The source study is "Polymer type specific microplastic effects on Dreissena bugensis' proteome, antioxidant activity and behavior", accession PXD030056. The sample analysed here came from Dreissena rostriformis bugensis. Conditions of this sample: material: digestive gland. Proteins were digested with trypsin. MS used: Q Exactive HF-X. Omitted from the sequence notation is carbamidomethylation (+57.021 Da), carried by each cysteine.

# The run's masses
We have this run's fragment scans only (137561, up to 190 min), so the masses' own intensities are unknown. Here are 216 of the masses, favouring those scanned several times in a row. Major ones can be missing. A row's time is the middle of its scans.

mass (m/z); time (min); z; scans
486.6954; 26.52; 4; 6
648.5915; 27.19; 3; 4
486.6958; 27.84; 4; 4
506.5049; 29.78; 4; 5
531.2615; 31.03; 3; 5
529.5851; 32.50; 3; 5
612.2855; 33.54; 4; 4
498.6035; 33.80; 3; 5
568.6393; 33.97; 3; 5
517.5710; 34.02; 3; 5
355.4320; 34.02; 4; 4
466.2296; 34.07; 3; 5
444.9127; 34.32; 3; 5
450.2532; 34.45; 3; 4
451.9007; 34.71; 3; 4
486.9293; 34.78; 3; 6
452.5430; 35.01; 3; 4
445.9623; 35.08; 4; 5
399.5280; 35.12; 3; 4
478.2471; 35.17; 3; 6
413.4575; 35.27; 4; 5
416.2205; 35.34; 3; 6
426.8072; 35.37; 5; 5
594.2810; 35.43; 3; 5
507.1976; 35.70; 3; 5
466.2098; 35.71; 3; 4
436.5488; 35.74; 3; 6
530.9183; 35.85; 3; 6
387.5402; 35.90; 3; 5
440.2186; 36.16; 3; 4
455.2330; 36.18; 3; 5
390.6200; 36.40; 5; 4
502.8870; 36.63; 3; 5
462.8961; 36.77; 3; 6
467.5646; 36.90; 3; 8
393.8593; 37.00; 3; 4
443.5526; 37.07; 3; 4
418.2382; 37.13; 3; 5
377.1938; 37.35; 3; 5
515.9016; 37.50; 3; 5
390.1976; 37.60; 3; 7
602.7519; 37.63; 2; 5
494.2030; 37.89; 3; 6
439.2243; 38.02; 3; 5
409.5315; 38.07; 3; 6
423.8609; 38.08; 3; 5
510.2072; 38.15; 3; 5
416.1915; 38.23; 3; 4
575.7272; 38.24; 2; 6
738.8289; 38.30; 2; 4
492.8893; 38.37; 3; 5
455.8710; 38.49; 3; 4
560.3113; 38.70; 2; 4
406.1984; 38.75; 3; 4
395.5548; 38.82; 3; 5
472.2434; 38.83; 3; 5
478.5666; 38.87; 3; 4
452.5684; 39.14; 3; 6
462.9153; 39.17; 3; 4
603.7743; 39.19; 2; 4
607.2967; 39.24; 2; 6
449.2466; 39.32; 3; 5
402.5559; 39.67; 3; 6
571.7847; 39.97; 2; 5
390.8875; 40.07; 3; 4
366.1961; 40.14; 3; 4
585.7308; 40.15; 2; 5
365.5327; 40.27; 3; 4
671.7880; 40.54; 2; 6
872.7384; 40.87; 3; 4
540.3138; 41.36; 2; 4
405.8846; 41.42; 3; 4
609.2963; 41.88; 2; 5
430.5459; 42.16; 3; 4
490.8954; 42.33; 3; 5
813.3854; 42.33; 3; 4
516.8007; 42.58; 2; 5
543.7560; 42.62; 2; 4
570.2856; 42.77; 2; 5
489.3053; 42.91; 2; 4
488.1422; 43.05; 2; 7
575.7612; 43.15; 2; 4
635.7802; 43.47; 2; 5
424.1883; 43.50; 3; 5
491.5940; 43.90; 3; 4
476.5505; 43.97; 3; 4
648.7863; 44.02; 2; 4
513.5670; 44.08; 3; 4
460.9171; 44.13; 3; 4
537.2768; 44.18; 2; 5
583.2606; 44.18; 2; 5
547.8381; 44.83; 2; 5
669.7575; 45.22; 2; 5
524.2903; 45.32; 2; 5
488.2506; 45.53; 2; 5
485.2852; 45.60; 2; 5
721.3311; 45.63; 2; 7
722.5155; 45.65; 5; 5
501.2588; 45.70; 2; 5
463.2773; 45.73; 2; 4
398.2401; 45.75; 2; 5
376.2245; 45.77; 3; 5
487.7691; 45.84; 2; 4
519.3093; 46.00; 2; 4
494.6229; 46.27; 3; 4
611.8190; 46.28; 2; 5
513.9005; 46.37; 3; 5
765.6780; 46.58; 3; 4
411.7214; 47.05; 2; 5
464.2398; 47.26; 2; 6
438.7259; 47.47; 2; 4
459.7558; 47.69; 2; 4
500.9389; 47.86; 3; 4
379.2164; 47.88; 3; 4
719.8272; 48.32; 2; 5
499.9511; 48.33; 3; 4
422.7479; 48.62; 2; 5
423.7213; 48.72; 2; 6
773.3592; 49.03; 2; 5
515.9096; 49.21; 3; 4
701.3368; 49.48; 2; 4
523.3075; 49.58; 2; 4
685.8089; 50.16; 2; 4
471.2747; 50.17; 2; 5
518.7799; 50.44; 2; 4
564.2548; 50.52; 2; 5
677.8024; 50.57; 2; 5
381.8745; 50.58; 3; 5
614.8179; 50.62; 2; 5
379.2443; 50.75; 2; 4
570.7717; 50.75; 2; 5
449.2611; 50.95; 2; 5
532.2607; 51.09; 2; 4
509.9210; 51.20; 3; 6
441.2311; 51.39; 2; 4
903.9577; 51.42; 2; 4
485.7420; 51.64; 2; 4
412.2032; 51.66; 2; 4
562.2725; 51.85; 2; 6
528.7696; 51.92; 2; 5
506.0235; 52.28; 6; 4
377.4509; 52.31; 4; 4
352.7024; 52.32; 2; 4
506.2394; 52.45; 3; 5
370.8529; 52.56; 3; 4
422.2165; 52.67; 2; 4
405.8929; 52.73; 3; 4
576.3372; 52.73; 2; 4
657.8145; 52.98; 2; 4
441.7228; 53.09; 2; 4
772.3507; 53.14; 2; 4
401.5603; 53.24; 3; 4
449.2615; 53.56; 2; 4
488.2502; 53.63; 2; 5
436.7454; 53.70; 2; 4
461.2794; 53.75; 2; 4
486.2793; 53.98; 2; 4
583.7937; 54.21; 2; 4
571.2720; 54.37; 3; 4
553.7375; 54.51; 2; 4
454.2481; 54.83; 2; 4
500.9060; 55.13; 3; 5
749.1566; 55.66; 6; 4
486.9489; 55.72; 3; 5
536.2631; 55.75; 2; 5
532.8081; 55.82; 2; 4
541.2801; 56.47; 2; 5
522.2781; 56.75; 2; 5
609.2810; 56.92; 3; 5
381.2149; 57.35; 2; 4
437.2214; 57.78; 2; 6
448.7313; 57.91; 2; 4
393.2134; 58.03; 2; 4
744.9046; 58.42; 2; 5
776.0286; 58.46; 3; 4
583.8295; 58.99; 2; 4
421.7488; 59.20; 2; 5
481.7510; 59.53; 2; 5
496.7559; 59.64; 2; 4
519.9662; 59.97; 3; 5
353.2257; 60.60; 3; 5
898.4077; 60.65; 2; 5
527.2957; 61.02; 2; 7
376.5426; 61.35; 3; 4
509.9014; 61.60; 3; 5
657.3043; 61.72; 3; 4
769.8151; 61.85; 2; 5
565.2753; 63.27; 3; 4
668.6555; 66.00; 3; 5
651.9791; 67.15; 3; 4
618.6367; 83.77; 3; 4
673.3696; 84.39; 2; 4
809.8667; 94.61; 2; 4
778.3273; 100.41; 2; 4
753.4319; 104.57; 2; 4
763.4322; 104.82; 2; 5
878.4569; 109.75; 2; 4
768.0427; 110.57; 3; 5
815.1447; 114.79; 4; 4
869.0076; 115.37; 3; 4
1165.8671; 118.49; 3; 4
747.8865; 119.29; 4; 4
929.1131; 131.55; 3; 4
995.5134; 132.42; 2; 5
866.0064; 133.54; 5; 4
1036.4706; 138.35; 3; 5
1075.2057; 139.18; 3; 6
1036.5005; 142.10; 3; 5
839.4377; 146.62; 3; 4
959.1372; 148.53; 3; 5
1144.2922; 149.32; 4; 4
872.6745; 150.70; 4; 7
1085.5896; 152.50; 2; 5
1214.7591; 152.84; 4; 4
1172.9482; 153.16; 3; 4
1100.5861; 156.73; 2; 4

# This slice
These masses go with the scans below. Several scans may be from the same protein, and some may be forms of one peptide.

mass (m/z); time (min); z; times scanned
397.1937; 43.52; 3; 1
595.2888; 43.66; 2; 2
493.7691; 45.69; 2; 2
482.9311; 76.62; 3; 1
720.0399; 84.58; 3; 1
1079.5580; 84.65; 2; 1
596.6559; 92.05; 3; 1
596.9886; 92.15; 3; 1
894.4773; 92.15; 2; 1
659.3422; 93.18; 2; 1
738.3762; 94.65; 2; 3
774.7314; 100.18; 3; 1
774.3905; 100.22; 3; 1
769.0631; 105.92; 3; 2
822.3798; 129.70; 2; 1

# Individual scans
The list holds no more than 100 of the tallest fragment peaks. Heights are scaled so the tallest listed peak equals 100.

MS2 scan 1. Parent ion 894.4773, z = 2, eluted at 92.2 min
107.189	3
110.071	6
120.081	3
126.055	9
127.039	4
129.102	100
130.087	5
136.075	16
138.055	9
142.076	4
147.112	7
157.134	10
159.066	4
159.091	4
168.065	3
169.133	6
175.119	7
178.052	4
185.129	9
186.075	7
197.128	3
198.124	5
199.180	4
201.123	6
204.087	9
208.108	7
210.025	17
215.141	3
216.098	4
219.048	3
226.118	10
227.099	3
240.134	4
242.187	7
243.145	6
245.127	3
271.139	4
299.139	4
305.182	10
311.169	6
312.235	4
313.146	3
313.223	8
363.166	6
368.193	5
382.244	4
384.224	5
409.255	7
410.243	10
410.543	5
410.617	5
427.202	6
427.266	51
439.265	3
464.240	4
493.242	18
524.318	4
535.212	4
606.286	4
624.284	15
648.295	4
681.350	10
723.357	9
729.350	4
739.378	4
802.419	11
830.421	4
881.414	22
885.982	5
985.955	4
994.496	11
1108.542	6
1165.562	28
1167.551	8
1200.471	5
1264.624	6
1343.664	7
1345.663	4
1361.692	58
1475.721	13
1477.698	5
Putative peptide: ALKNPVGNLGTVMGMGTK
Probability correct: 0.99
Could also be: none
Fragment ions: 147.112 y1, 305.182 y3, 493.242 y5, 624.284 y6, 723.357 y7, 881.414 y9, 994.496 y10, 1108.542 y11, 1165.562 y12, 1264.624 y13, 1361.692 y14, 681.350 y14++, 1475.721 y15, 802.419 y16++, 185.129 b2, 313.223 b3, 427.266 b4, 524.318 b5, 129.102 y1-H2O, 130.087 y1-NH3, 1343.664 y14-H2O, 409.255 b4-H2O, 410.243 b4-NH3, 157.134 a2, 169.133 internal PV-CO, 197.128 internal PV, 201.123 internal TV, 242.187 internal LK, 243.145 internal KN, 271.139 internal VGN, 311.169 internal NPV, 368.193 internal NPVG, 384.224 internal VGNL, 439.265 internal KNPV

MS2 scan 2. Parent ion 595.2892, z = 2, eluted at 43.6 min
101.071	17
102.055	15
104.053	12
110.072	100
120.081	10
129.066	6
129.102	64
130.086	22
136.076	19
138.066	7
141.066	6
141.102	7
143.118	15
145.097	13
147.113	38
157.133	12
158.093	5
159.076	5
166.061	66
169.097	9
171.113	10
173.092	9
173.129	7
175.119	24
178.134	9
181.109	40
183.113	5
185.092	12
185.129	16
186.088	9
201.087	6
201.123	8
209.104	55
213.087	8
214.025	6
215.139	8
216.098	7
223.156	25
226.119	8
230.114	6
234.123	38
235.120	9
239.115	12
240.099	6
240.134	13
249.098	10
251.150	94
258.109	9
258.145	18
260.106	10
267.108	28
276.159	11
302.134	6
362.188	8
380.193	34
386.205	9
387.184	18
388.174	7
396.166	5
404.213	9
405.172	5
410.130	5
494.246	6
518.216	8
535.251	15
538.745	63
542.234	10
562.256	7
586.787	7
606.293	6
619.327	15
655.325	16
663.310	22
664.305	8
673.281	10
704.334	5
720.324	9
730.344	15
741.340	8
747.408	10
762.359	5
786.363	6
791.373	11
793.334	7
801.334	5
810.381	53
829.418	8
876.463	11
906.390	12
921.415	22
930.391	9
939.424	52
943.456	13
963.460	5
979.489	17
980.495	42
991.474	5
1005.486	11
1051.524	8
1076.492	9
Putative peptide: IHEFGAMQEK
Probability correct: 0.99
Could also be: none
Fragment ions: 147.113 y1, 276.159 y2, 404.213 y3, 535.251 y4, 606.293 y5, 663.310 y6, 810.381 y7, 939.424 y8, 1076.492 y9, 538.745 y9++, 251.150 b2, 380.193 b3, 655.325 b6, 786.363 b7, 129.102 y1-H2O, 130.086 y1-NH3, 258.145 y2-H2O, 386.205 y3-H2O, 387.184 y3-NH3, 921.415 y8-H2O, 362.188 b3-H2O, 223.156 a2, 129.066 internal GA, 230.114 internal QE-CO, 239.115 internal HE-CO, 240.099 internal QE-H2O, 249.098 internal HE-H2O, 258.109 internal QE, 260.106 internal MQ, 267.108 internal HE, 101.071 Imm-Q, 102.055 Imm-E, 104.053 Imm-M, 110.072 Imm-H, 120.081 Imm-F

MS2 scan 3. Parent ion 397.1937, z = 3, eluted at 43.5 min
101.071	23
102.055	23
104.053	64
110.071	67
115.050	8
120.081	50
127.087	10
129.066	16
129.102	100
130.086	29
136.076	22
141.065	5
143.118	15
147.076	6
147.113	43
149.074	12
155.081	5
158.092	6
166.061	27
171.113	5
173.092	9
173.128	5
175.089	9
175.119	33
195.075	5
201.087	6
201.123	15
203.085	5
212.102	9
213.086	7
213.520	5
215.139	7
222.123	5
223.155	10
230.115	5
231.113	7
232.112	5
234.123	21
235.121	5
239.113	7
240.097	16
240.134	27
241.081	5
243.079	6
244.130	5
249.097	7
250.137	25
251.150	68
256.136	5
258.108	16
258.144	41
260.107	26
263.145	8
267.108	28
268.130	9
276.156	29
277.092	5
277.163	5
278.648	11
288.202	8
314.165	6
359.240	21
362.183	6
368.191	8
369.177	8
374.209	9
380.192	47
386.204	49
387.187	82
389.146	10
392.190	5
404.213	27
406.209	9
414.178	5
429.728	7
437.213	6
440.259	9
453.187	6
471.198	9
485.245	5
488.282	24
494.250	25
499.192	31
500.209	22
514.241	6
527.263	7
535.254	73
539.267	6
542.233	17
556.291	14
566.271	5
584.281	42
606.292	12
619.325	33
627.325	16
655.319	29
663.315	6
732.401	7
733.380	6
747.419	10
Same neutral mass as scan 2, at another charge and at about the same time. Shared peaks include scan 2's b3, b6, y1, y2, y3, y4, y5 and y6.
Putative peptide: IHEFGAMQEK
Probability correct: 0.99
Could also be: none
Fragment ions: 147.113 y1, 276.156 y2, 404.213 y3, 535.254 y4, 268.130 y4++, 606.292 y5, 663.315 y6, 251.150 b2, 380.192 b3, 527.263 b4, 584.281 b5, 655.319 b6, 129.102 y1-H2O, 130.086 y1-NH3, 258.144 y2-H2O, 386.204 y3-H2O, 387.187 y3-NH3, 362.183 b3-H2O, 566.271 b5-H2O, 223.155 a2, 556.291 a5, 627.325 a6, 129.066 internal GA, 175.089 internal AM-CO, 203.085 internal AM, 230.115 internal QE-CO, 232.112 internal MQ-CO, 239.113 internal HE-CO, 240.097 internal QE-H2O, 249.097 internal HE-H2O, 258.108 internal QE, 260.107 internal MQ, 267.108 internal HE, 389.146 internal MQE, 414.178 internal HEF, 471.198 internal HEFG, 101.071 Imm-Q, 102.055 Imm-E, 104.053 Imm-M, 110.071 Imm-H, 120.081 Imm-F

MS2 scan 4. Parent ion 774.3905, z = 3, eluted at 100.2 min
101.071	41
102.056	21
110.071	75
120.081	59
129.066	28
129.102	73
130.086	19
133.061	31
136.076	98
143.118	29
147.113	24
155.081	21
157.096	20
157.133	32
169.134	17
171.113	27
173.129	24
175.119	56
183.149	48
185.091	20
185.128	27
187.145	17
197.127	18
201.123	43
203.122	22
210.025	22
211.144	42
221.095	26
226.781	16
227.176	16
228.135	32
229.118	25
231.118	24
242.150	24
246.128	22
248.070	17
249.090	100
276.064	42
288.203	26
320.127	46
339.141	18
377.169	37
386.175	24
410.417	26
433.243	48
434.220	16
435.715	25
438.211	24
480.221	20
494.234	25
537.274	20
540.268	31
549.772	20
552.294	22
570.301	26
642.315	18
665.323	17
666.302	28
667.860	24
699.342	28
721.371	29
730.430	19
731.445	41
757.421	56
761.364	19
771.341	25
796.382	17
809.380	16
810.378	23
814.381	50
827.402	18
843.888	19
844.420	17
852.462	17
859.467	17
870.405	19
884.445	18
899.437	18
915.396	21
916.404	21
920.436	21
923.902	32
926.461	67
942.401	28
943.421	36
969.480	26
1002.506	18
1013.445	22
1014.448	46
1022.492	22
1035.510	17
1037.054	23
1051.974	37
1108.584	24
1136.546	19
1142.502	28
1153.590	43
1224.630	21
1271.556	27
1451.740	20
Putative peptide: M(+15.99)TAISNHVVQAGGIVQEHPLGF
Probability correct: 0.99
Could also be: none
Fragment ions: 433.243 y4, 570.301 y5, 699.342 y6, 827.402 y7, 926.461 y8, 1153.590 y11, 1224.630 y12, 1451.740 y14, 1037.054 y20++, 249.090 b2, 320.127 b3, 771.341 b7, 386.175 b7++, 870.405 b8, 435.715 b8++, 969.480 b9, 809.380 y7-H2O, 810.378 y7-NH3, 185.091 b2-CH4SO, 377.169 b7-H2O++, 540.268 b10-H2O++, 221.095 a2, 228.135 internal GGI, 339.141 internal SNH, 438.211 internal SNHV, 494.234 internal VQEH, 101.071 Imm-Q, 102.056 Imm-E, 110.071 Imm-H, 120.081 Imm-F

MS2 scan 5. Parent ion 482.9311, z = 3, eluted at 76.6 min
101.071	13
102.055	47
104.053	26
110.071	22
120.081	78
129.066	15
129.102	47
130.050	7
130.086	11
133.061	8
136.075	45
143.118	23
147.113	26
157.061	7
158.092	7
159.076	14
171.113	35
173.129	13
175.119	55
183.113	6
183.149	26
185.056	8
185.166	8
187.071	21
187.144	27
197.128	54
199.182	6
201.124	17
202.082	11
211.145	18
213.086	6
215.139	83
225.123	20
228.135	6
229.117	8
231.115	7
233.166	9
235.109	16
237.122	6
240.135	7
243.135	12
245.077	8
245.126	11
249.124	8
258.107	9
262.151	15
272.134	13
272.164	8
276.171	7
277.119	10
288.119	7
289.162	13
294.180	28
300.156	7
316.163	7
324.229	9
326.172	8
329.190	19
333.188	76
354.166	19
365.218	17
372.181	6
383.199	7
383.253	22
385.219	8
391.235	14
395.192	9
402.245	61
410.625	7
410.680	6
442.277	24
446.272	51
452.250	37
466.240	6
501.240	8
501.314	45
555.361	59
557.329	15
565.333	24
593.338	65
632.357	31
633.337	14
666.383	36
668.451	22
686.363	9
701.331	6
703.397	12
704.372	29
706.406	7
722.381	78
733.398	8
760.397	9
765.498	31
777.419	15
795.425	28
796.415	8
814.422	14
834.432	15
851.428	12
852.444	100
Putative peptide: KSIIDEQMVLNR at M+1
Probability correct: 0.90
Could also be: none
Fragment ions: 175.119 y1, 289.162 y2, 402.245 y3, 501.314 y4, 632.357 y5, 557.329 b5, 814.422 b7, 158.092 y1-NH3, 272.134 y2-NH3, 385.219 y3-NH3, 796.415 b7-H2O, 101.071 Imm-Q, 102.055 Imm-E, 104.053 Imm-M

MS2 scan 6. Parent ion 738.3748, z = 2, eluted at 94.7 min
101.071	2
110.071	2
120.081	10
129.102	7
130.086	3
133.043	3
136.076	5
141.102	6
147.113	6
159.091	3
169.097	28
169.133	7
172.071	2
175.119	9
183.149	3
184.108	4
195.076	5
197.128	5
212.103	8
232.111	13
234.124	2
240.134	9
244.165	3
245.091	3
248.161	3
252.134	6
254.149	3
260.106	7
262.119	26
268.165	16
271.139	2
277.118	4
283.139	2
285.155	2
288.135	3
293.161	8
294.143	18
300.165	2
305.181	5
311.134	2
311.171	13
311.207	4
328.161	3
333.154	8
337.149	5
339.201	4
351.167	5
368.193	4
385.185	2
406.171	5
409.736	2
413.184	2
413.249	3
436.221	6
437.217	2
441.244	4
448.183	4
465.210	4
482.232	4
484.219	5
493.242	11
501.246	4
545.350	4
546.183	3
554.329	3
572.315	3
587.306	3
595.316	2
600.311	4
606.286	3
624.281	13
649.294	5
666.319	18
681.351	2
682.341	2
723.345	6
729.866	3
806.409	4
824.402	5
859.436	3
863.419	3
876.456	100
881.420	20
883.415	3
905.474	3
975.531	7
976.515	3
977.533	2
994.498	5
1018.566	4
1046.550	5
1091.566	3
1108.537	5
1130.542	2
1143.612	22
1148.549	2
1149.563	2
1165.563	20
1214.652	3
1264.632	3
Against scan 1, this peptide measures about 312.20 Da lighter. Shared peaks include scan 1's y6, y7, y9, y10, y11, y12, y13 and y14++.
Putative peptide: NPVGNLGTVMGMGTK
Probability correct: 0.90
Could also be: none
Fragment ions: 147.113 y1, 248.161 y2, 305.181 y3, 436.221 y4, 493.242 y5, 624.281 y6, 723.345 y7, 824.402 y8, 881.420 y9, 994.498 y10, 1108.537 y11, 1165.563 y12, 1264.632 y13, 681.351 y14++, 212.103 b2, 311.171 b3, 368.193 b4, 482.232 b5, 595.316 b6, 129.102 y1-H2O, 130.086 y1-NH3, 863.419 y9-H2O, 1148.549 y12-NH3, 195.076 b2-NH3, 293.161 b3-H2O, 294.143 b3-NH3, 351.167 b4-NH3, 465.210 b5-NH3, 184.108 a2, 729.866 precursor-NH3++, 254.149 internal PVG, 271.139 internal VGN, 285.155 internal GNL, 288.135 internal VMG

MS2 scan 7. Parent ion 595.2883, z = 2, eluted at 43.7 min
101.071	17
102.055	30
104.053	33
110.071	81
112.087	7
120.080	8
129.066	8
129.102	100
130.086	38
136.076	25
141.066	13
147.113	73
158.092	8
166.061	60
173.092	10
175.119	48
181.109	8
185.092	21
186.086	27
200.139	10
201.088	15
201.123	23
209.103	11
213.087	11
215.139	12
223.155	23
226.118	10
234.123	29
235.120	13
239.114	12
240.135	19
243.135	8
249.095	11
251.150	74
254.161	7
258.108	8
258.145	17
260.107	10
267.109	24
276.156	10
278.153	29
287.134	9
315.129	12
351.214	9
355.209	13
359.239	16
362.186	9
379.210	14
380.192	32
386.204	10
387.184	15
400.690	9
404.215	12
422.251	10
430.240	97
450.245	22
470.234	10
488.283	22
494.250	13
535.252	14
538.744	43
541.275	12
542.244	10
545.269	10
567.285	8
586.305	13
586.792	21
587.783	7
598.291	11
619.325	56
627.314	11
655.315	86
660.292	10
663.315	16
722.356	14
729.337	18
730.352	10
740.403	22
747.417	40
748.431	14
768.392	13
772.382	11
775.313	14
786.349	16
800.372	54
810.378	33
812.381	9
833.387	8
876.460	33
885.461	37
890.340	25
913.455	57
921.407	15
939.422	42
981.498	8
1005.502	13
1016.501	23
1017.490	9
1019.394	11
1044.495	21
Same precursor as scan 2 and at about the same time. Recurring here: scan 2's y1, y2, y3, y4, y6, y7, y8 and y9++.
Putative peptide: IHEFGAMQEK
Probability correct: 0.99
Could also be: none
Fragment ions: 147.113 y1, 276.156 y2, 404.215 y3, 535.252 y4, 663.315 y6, 810.378 y7, 939.422 y8, 538.744 y9++, 251.150 b2, 380.192 b3, 655.315 b6, 786.349 b7, 129.102 y1-H2O, 130.086 y1-NH3, 258.145 y2-H2O, 386.204 y3-H2O, 387.184 y3-NH3, 921.407 y8-H2O, 362.186 b3-H2O, 223.155 a2, 260.107 internal GAM, 101.071 Imm-Q, 102.055 Imm-E, 104.053 Imm-M, 110.071 Imm-H, 120.080 Imm-F
Another precursor seems to contribute: RPEQSMALMK, 2+, precursor 595.81. Ions: 254.161 b2, 278.153 y2, 598.291 b5, 729.337 b6, 800.372 b7, 913.455 b8, 1044.495 b9

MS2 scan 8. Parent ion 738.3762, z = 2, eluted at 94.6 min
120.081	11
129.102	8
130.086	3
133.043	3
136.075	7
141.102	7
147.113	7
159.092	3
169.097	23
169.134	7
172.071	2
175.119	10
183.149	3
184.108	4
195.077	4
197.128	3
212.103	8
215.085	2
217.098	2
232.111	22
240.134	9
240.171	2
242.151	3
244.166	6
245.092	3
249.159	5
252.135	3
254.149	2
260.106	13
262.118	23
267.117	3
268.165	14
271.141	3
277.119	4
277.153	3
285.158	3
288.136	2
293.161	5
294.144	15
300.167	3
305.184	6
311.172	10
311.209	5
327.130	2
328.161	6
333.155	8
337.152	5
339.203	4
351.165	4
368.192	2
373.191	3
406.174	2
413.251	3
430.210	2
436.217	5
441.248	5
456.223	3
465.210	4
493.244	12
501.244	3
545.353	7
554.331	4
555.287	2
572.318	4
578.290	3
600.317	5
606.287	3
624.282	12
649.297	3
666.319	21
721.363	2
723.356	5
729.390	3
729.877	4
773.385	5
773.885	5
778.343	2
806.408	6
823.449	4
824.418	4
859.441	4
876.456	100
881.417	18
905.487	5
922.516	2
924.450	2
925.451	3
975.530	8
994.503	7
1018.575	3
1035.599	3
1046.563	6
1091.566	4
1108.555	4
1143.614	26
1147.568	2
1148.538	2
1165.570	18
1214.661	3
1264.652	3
The same precursor as scan 6 and at about the same time. Shared peaks include scan 6's y5, y6, y7, y9, y10, y11, y12 and y13.
Putative peptide: NPVGNLGTVMGMGTK
Probability correct: 0.90
Could also be: none
Fragment ions: 147.113 y1, 305.184 y3, 436.217 y4, 493.244 y5, 624.282 y6, 723.356 y7, 881.417 y9, 994.503 y10, 1108.555 y11, 1165.570 y12, 1264.652 y13, 212.103 b2, 311.172 b3, 368.192 b4, 129.102 y1-H2O, 130.086 y1-NH3, 1147.568 y12-H2O, 1148.538 y12-NH3, 195.077 b2-NH3, 293.161 b3-H2O, 294.144 b3-NH3, 351.165 b4-NH3, 465.210 b5-NH3, 578.290 b6-NH3, 184.108 a2, 254.149 internal PVG, 271.141 internal VGN, 285.158 internal GNL, 288.136 internal VMG

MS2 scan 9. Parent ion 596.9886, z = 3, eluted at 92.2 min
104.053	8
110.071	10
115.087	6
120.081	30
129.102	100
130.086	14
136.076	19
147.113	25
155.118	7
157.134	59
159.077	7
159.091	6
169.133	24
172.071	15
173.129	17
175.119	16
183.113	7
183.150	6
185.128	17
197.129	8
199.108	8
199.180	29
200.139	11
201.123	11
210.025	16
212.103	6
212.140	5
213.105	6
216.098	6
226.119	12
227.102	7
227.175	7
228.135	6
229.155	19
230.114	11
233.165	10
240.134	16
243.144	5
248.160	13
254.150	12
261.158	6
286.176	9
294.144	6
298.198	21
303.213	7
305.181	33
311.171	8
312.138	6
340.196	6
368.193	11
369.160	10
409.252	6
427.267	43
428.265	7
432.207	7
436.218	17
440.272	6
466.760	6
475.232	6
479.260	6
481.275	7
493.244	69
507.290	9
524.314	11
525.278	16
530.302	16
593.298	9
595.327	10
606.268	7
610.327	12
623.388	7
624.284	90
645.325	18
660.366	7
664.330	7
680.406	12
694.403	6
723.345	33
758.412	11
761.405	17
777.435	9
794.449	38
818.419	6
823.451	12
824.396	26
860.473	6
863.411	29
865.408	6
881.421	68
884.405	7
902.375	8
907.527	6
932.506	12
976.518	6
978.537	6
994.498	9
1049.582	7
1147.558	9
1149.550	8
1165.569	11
Putative peptide: ALKNPVGNLGTVMGMGTK at M+1
Probability correct: 0.99
Could also be: none
Fragment ions: 147.113 y1, 248.160 y2, 305.181 y3, 436.218 y4, 493.244 y5, 624.284 y6, 723.345 y7, 824.396 y8, 881.421 y9, 994.498 y10, 1165.569 y12, 185.128 b2, 427.267 b4, 524.314 b5, 623.388 b6, 680.406 b7, 794.449 b8, 907.527 b9, 129.102 y1-H2O, 130.086 y1-NH3, 475.232 y5-H2O, 606.268 y6-H2O, 863.411 y9-H2O, 432.207 y9-H2O++, 1147.558 y12-H2O, 409.252 b4-H2O, 507.290 b5-NH3, 254.150 b5-NH3++, 157.134 a2, 159.077 internal GT, 169.133 internal PV-CO, 172.071 internal GN, 173.129 internal TV-CO, 183.113 internal TV-H2O, 197.129 internal PV, 200.139 internal NL-CO, 201.123 internal TV, 212.103 internal NP, 228.135 internal NL, 243.144 internal KN, 311.171 internal NPV, 340.196 internal KNP, 368.193 internal NPVG, 481.275 internal PVGNL, 104.053 Imm-M

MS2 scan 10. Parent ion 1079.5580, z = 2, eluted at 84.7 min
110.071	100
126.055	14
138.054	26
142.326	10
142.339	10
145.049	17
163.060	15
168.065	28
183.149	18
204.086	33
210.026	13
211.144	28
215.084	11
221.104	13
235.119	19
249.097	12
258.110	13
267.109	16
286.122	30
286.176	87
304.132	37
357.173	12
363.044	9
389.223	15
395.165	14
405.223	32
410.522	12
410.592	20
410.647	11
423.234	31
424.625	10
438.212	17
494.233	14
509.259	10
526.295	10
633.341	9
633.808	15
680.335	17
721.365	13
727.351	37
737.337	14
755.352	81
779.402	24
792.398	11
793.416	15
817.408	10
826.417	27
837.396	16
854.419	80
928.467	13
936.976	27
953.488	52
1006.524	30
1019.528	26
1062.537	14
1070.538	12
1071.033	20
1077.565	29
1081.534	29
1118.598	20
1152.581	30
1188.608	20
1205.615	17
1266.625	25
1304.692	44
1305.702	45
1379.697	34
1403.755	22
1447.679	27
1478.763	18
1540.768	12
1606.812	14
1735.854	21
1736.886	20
Putative peptide: MTAISNHVVQAGGIVQEHPLG
Probability correct: 0.99
Could also be: none
Fragment ions: 286.176 y3, 423.234 y4, 680.335 y6, 779.402 y7, 1006.524 y10, 1077.565 y11, 1205.615 y12, 1304.692 y13, 1403.755 y14, 304.132 b3, 755.352 b7, 854.419 b8, 953.488 b9, 1081.534 b10, 1152.581 b11, 1266.625 b13, 633.808 b13++, 1379.697 b14, 1478.763 b15, 1606.812 b16, 1735.854 b17, 936.976 b18++, 405.223 y4-H2O, 1188.608 y12-NH3, 215.084 b2-H2O, 286.122 b3-H2O, 737.337 b7-H2O, 837.396 b8-NH3, 928.467 b18-NH3++, 727.351 a7, 826.417 a8, 1070.538 precursor-H2O++, 1071.033 precursor-NH3++, 183.149 internal PL-CO, 211.144 internal PL, 235.119 internal HP, 249.097 internal EH-H2O, 258.110 internal QE, 267.109 internal EH, 357.173 internal VQE, 395.165 internal QEH, 494.233 internal VQEH, 110.071 Imm-H, 1305.702 y13 isotope

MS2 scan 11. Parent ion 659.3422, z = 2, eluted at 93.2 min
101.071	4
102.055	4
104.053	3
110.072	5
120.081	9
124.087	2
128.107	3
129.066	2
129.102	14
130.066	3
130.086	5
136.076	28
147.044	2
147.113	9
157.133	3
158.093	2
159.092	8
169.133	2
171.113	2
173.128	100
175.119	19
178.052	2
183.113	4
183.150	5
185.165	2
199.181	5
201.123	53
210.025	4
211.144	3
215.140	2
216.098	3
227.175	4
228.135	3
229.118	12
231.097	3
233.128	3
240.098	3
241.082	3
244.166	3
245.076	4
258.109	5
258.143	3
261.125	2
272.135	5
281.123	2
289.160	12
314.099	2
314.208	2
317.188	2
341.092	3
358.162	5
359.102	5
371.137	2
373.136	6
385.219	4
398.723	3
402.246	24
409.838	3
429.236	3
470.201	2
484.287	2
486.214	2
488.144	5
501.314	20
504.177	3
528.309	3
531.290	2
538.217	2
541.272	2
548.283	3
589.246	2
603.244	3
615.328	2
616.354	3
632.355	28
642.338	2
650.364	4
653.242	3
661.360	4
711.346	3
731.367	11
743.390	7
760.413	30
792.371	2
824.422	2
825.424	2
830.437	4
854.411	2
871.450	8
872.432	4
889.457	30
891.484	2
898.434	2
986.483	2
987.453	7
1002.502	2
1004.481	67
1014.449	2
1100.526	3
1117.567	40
Putative peptide: SIIDEQMVLNR
Probability correct: 0.99
Could also be: none
Fragment ions: 175.119 y1, 289.160 y2, 402.246 y3, 501.314 y4, 632.355 y5, 760.413 y6, 889.457 y7, 1004.481 y8, 1117.567 y9, 201.123 b2, 314.208 b3, 429.236 b4, 158.093 y1-NH3, 272.135 y2-NH3, 385.219 y3-NH3, 484.287 y4-NH3, 615.328 y5-NH3, 743.390 y6-NH3, 871.450 y7-H2O, 872.432 y7-NH3, 987.453 y8-NH3, 183.113 b2-H2O, 898.434 b8-H2O, 173.128 a2, 199.181 internal II-CO, 227.175 internal II, 228.135 internal LN, 229.118 internal ID, 240.098 internal EQ-H2O, 245.076 internal DE, 258.109 internal EQ, 358.162 internal IDE, 373.136 internal DEQ, 504.177 internal DEQM, 101.071 Imm-Q, 102.055 Imm-E, 104.053 Imm-M

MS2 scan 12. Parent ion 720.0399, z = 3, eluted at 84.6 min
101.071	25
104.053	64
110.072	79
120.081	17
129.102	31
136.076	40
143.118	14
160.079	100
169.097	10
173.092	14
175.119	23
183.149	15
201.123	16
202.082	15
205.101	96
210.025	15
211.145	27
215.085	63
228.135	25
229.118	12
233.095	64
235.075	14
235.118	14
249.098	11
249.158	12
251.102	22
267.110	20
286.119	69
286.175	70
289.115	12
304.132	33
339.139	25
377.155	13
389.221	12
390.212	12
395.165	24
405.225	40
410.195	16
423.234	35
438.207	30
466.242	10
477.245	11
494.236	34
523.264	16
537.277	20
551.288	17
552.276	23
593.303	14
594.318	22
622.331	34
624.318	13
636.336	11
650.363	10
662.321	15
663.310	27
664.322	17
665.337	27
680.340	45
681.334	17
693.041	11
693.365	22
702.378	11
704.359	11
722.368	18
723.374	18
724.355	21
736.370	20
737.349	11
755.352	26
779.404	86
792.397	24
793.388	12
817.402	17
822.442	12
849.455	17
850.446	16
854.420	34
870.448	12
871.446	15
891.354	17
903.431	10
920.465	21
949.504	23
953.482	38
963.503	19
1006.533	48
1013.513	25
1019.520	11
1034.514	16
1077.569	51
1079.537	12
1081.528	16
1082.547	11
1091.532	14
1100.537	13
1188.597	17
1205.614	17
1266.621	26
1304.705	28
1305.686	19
Same neutral mass as scan 10, at another charge and at about the same time. Recurring here: scan 10's y3, y4, y6, y7, y10, y11, y12 and y13.
Putative peptide: MTAISNHVVQAGGIVQEHPLG
Probability correct: 0.99
Could also be: none
Fragment ions: 286.175 y3, 423.234 y4, 552.276 y5, 680.340 y6, 779.404 y7, 390.212 y7++, 949.504 y9, 1006.533 y10, 1077.569 y11, 1205.614 y12, 1304.705 y13, 702.378 y14++, 871.446 y17++, 963.503 y19++, 233.095 b2, 304.132 b3, 755.352 b7, 854.420 b8, 953.482 b9, 477.245 b9++, 1081.528 b10, 1266.621 b13, 405.225 y4-H2O, 662.321 y6-H2O, 663.310 y6-NH3, 1188.597 y12-NH3, 594.318 y12-H2O++, 215.085 b2-H2O, 286.119 b3-H2O, 737.349 b7-H2O, 205.101 a2, 173.092 internal TA, 183.149 internal PL-CO, 201.123 internal IS, 202.082 internal SN, 211.145 internal PL, 228.135 internal VQ, 235.118 internal HP, 249.098 internal EH-H2O, 267.110 internal EH, 339.139 internal SNH, 377.155 internal QEH-H2O, 395.165 internal QEH, 438.207 internal SNHV, 494.236 internal VQEH, 101.071 Imm-Q, 104.053 Imm-M, 110.072 Imm-H

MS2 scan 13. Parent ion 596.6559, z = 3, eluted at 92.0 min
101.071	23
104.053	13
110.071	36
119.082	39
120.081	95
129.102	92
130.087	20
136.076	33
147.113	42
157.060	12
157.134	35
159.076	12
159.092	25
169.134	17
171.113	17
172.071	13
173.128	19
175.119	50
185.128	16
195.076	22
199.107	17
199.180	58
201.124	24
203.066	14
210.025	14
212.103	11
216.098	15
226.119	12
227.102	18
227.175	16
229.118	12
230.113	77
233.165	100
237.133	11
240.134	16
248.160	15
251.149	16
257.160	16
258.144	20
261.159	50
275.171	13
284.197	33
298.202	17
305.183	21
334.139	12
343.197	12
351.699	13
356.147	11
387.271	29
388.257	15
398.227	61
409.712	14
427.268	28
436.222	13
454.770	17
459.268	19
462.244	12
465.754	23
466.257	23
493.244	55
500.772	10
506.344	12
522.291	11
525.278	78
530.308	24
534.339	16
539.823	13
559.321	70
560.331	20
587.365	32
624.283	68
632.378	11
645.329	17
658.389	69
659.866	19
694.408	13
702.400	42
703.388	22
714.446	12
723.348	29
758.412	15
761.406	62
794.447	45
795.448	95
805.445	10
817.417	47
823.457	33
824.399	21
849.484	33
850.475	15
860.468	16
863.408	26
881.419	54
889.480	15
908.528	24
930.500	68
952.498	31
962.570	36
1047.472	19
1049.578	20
Same neutral mass as scan 1, at another charge and at about the same time. The peaks in common include scan 1's b2, b4, y1, y3, y5, y6, y7 and y9.
Putative peptide: ALKNPVGNLGTVMGMGTK
Probability correct: 0.99
Could also be: none
Fragment ions: 147.113 y1, 248.160 y2, 305.183 y3, 436.222 y4, 493.244 y5, 624.283 y6, 723.348 y7, 824.399 y8, 881.419 y9, 185.128 b2, 427.268 b4, 794.447 b8, 129.102 y1-H2O, 130.087 y1-NH3, 863.408 y9-H2O, 157.134 a2, 104.053 Imm-M

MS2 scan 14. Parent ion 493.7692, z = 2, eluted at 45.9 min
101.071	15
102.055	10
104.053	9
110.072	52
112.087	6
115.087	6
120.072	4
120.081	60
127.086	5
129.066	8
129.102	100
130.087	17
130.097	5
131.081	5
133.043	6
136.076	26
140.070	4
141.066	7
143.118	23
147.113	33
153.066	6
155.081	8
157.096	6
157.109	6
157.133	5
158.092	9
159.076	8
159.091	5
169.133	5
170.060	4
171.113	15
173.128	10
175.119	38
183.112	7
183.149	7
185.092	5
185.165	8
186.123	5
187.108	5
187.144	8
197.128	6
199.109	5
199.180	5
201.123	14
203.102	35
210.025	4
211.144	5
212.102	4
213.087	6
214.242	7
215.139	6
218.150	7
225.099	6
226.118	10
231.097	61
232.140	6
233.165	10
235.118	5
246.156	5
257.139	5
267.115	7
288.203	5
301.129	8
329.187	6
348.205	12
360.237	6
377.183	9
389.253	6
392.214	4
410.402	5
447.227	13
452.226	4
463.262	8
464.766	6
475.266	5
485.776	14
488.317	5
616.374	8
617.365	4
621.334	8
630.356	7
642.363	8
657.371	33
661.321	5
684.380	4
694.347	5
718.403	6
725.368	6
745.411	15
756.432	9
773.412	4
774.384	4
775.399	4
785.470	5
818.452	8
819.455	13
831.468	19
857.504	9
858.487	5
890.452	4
Putative peptide: TEVPLHYK
Probability correct: 0.90
Could also be: none
Fragment ions: 147.113 y1, 447.227 y3, 657.371 y5, 329.187 y5++, 756.432 y6, 231.097 b2, 129.102 y1-H2O, 130.087 y1-NH3, 213.087 b2-H2O, 203.102 a2, 102.055 Imm-E, 110.072 Imm-H, 136.076 Imm-Y

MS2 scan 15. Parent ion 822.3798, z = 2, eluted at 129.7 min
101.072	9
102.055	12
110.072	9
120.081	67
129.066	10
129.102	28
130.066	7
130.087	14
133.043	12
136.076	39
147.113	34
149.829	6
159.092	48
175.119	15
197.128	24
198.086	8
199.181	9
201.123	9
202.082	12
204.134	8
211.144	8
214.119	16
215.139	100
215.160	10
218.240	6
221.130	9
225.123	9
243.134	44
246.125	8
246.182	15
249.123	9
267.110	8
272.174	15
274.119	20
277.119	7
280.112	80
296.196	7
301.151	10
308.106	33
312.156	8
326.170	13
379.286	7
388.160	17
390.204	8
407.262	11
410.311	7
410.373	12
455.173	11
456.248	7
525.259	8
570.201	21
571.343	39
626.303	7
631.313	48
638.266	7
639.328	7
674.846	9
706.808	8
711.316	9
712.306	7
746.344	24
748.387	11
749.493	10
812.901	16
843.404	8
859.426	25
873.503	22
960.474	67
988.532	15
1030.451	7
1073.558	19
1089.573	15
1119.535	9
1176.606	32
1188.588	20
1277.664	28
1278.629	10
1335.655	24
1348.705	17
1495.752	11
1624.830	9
Putative peptide: CFFDITIDGENVGR at M+1
Probability correct: 0.99
Could also be: none
Fragment ions: 175.119 y1, 631.313 y6, 746.344 y7, 859.426 y8, 960.474 y9, 1073.558 y10, 1188.588 y11, 1335.655 y12, 308.106 b2, 455.173 b3, 570.201 b4, 133.043 a1, 280.112 a2, 102.055 Imm-E, 120.081 Imm-F

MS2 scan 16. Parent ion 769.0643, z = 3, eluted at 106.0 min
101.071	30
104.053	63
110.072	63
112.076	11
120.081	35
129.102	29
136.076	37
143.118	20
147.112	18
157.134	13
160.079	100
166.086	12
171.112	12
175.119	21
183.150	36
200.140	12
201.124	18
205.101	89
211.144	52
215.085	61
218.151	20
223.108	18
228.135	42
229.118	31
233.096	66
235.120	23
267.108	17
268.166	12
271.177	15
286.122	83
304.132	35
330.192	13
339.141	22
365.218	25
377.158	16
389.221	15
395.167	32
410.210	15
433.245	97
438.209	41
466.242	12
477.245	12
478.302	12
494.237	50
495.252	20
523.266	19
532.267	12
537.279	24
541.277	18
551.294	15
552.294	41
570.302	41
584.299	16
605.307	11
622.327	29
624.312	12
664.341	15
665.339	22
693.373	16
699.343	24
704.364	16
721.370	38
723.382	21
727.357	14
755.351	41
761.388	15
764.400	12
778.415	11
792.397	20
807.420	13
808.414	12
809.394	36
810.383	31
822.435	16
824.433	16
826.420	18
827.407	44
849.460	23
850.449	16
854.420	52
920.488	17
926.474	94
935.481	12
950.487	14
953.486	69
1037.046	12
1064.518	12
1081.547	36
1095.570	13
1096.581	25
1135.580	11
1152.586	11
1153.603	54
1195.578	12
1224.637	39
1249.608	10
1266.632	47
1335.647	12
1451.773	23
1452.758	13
Relative to scan 4, this peptide measures about 15.98 Da lighter. The peaks in common include that scan's y4, y5, y6, y7, y8, y11, y12 and y20++. Shifted by that mass: that scan's b7 to 755.351, b8 to 854.420, b9 to 953.486.
Putative peptide: MTAISNHVVQAGGIVQEHPLGF
Probability correct: 0.99
Could also be: none
Fragment ions: 166.086 y1, 223.108 y2, 433.245 y4, 570.302 y5, 699.343 y6, 827.407 y7, 926.474 y8, 1096.581 y10, 1153.603 y11, 1224.637 y12, 1451.773 y14, 1037.046 y20++, 233.096 b2, 304.132 b3, 755.351 b7, 854.420 b8, 953.486 b9, 477.245 b9++, 1081.547 b10, 541.277 b10++, 1152.586 b11, 605.307 b12++, 1266.632 b13, 809.394 y7-H2O, 810.383 y7-NH3, 1135.580 y11-H2O, 215.085 b2-H2O, 286.122 b3-H2O, 935.481 b9-H2O, 1064.518 b10-NH3, 532.267 b10-H2O++, 1249.608 b13-NH3, 205.101 a2, 727.357 a7, 826.420 a8, 143.118 internal GI-CO, 171.112 internal GI, 183.150 internal PL-CO, 200.140 internal VQ-CO, 201.124 internal IS, 211.144 internal PL, 228.135 internal VQ, 235.120 internal HP, 267.108 internal EH, 268.166 internal PLG, 339.141 internal SNH, 377.158 internal QEH-H2O, 395.167 internal QEH, 438.209 internal SNHV, 494.237 internal VQEH, 101.071 Imm-Q, 104.053 Imm-M, 110.072 Imm-H, 120.081 Imm-F

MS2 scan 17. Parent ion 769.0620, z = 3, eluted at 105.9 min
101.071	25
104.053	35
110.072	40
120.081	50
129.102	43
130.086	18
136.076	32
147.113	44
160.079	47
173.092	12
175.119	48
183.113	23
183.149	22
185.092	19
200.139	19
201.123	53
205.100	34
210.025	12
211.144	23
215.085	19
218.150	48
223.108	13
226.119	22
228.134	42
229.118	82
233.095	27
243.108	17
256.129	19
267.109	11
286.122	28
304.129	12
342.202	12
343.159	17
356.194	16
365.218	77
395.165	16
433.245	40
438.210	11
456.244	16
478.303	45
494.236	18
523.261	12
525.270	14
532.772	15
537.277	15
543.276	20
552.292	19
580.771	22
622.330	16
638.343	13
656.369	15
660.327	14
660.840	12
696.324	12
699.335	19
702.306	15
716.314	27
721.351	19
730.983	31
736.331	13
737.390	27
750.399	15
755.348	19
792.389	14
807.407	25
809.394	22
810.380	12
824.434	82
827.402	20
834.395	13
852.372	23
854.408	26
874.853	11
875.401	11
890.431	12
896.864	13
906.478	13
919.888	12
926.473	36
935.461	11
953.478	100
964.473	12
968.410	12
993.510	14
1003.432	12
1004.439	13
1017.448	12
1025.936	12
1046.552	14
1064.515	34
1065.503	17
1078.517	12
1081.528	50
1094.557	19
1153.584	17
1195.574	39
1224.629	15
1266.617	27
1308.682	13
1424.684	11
The same precursor as scan 16 and at about the same time. Recurring here: scan 16's b13, y2, y4, y6, y7, y8, y11 and y12.
Putative peptide: MTAISNHVVQAGGIVQEHPLGF
Probability correct: 0.99
Could also be: none
Fragment ions: 223.108 y2, 433.245 y4, 699.335 y6, 827.402 y7, 926.473 y8, 1153.584 y11, 1224.629 y12, 233.095 b2, 304.129 b3, 755.348 b7, 854.408 b8, 953.478 b9, 1081.528 b10, 1266.617 b13, 809.394 y7-H2O, 810.380 y7-NH3, 215.085 b2-H2O, 286.122 b3-H2O, 935.461 b9-H2O, 1064.515 b10-NH3, 532.772 b10-NH3++, 205.100 a2, 228.134 internal GGI, 395.165 internal QEH, 101.071 Imm-Q, 104.053 Imm-M, 110.072 Imm-H, 120.081 Imm-F

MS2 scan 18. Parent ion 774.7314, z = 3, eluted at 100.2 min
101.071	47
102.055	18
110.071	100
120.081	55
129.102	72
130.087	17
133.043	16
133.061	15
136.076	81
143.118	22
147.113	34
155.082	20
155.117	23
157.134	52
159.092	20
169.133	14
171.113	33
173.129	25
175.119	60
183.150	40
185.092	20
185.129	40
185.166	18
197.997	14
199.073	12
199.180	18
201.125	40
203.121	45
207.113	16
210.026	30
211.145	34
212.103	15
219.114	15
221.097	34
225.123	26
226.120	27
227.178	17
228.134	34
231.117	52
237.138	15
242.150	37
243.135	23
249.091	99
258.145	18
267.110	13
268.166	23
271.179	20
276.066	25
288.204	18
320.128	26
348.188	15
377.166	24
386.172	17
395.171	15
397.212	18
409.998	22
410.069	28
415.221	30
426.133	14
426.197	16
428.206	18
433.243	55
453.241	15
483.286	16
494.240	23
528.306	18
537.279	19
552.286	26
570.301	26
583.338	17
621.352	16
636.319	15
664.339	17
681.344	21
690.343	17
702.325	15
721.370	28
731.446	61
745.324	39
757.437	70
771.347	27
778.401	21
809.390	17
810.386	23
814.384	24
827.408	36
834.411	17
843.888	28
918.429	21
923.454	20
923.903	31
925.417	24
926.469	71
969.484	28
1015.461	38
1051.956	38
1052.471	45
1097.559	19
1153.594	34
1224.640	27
Putative peptide: M(+15.99)TAISNHVVQAGGIVQEHPLGF at M+1
Probability correct: 0.90
Could also be: none
Fragment ions: 433.243 y4, 570.301 y5, 827.408 y7, 926.469 y8, 1153.594 y11, 1224.640 y12, 249.091 b2, 320.128 b3, 771.347 b7, 386.172 b7++, 969.484 b9, 1097.559 b10, 681.344 y6-H2O, 809.390 y7-H2O, 810.386 y7-NH3, 185.092 b2-CH4SO, 377.166 b7-H2O++, 221.097 a2, 228.134 internal GGI, 268.166 internal PLG, 494.240 internal VQEH, 101.071 Imm-Q, 102.055 Imm-E, 110.071 Imm-H, 120.081 Imm-F

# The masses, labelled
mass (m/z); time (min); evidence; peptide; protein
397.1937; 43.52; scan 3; IHEFGAMQEK; Very long-chain specific acyl-CoA dehydrogenase, mitochondrial (A0A9D4FVQ1)
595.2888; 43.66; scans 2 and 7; IHEFGAMQEK; Very long-chain specific acyl-CoA dehydrogenase, mitochondrial (A0A9D4FVQ1)
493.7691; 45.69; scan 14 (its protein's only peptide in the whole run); TEVPLHYK; peptidylprolyl isomerase (A0A9D4BRJ2) (rests on one peptide)
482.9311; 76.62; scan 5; KSIIDEQMVLNR at M+1; Very long-chain specific acyl-CoA dehydrogenase, mitochondrial (A0A9D4FVQ1)
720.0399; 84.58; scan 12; MTAISNHVVQAGGIVQEHPLG; Very long-chain specific acyl-CoA dehydrogenase, mitochondrial (A0A9D4FVQ1)
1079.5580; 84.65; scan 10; MTAISNHVVQAGGIVQEHPLG; Very long-chain specific acyl-CoA dehydrogenase, mitochondrial (A0A9D4FVQ1)
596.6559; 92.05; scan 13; ALKNPVGNLGTVMGMGTK; Very long-chain specific acyl-CoA dehydrogenase, mitochondrial (A0A9D4FVQ1)
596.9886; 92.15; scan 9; ALKNPVGNLGTVMGMGTK at M+1; Very long-chain specific acyl-CoA dehydrogenase, mitochondrial (A0A9D4FVQ1)
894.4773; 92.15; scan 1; ALKNPVGNLGTVMGMGTK; Very long-chain specific acyl-CoA dehydrogenase, mitochondrial (A0A9D4FVQ1)
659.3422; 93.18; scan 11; SIIDEQMVLNR; Very long-chain specific acyl-CoA dehydrogenase, mitochondrial (A0A9D4FVQ1)
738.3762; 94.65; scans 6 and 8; NPVGNLGTVMGMGTK; Very long-chain specific acyl-CoA dehydrogenase, mitochondrial (A0A9D4FVQ1)
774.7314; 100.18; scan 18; M(+15.99)TAISNHVVQAGGIVQEHPLGF at M+1; Very long-chain specific acyl-CoA dehydrogenase, mitochondrial (A0A9D4FVQ1)
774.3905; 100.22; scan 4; M(+15.99)TAISNHVVQAGGIVQEHPLGF; Very long-chain specific acyl-CoA dehydrogenase, mitochondrial (A0A9D4FVQ1)
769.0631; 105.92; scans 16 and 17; MTAISNHVVQAGGIVQEHPLGF; Very long-chain specific acyl-CoA dehydrogenase, mitochondrial (A0A9D4FVQ1)
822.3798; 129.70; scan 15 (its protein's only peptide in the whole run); CFFDITIDGENVGR at M+1; peptidylprolyl isomerase (A0A9D4BRJ2) (rests on one peptide)

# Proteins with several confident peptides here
- Scans 1, 2, 3, 4, 5, 6, 7, 8, 9, 10, 11, 12, 13, 16, 17 and 18: 7 peptides of Very long-chain specific acyl-CoA dehydrogenase, mitochondrial (DPMN_134147, A0A9D4FVQ1, Dreissena polymorpha). These scans cover residues 52-61, 169-186, 235-246 and 312-333 of its 333 residues.
- Scans 14 and 15: 2 peptides of peptidylprolyl isomerase (DPMN_080157, A0A9D4BRJ2, Dreissena polymorpha). These scans cover residues 11-24 and 55-62 of its 1444 residues.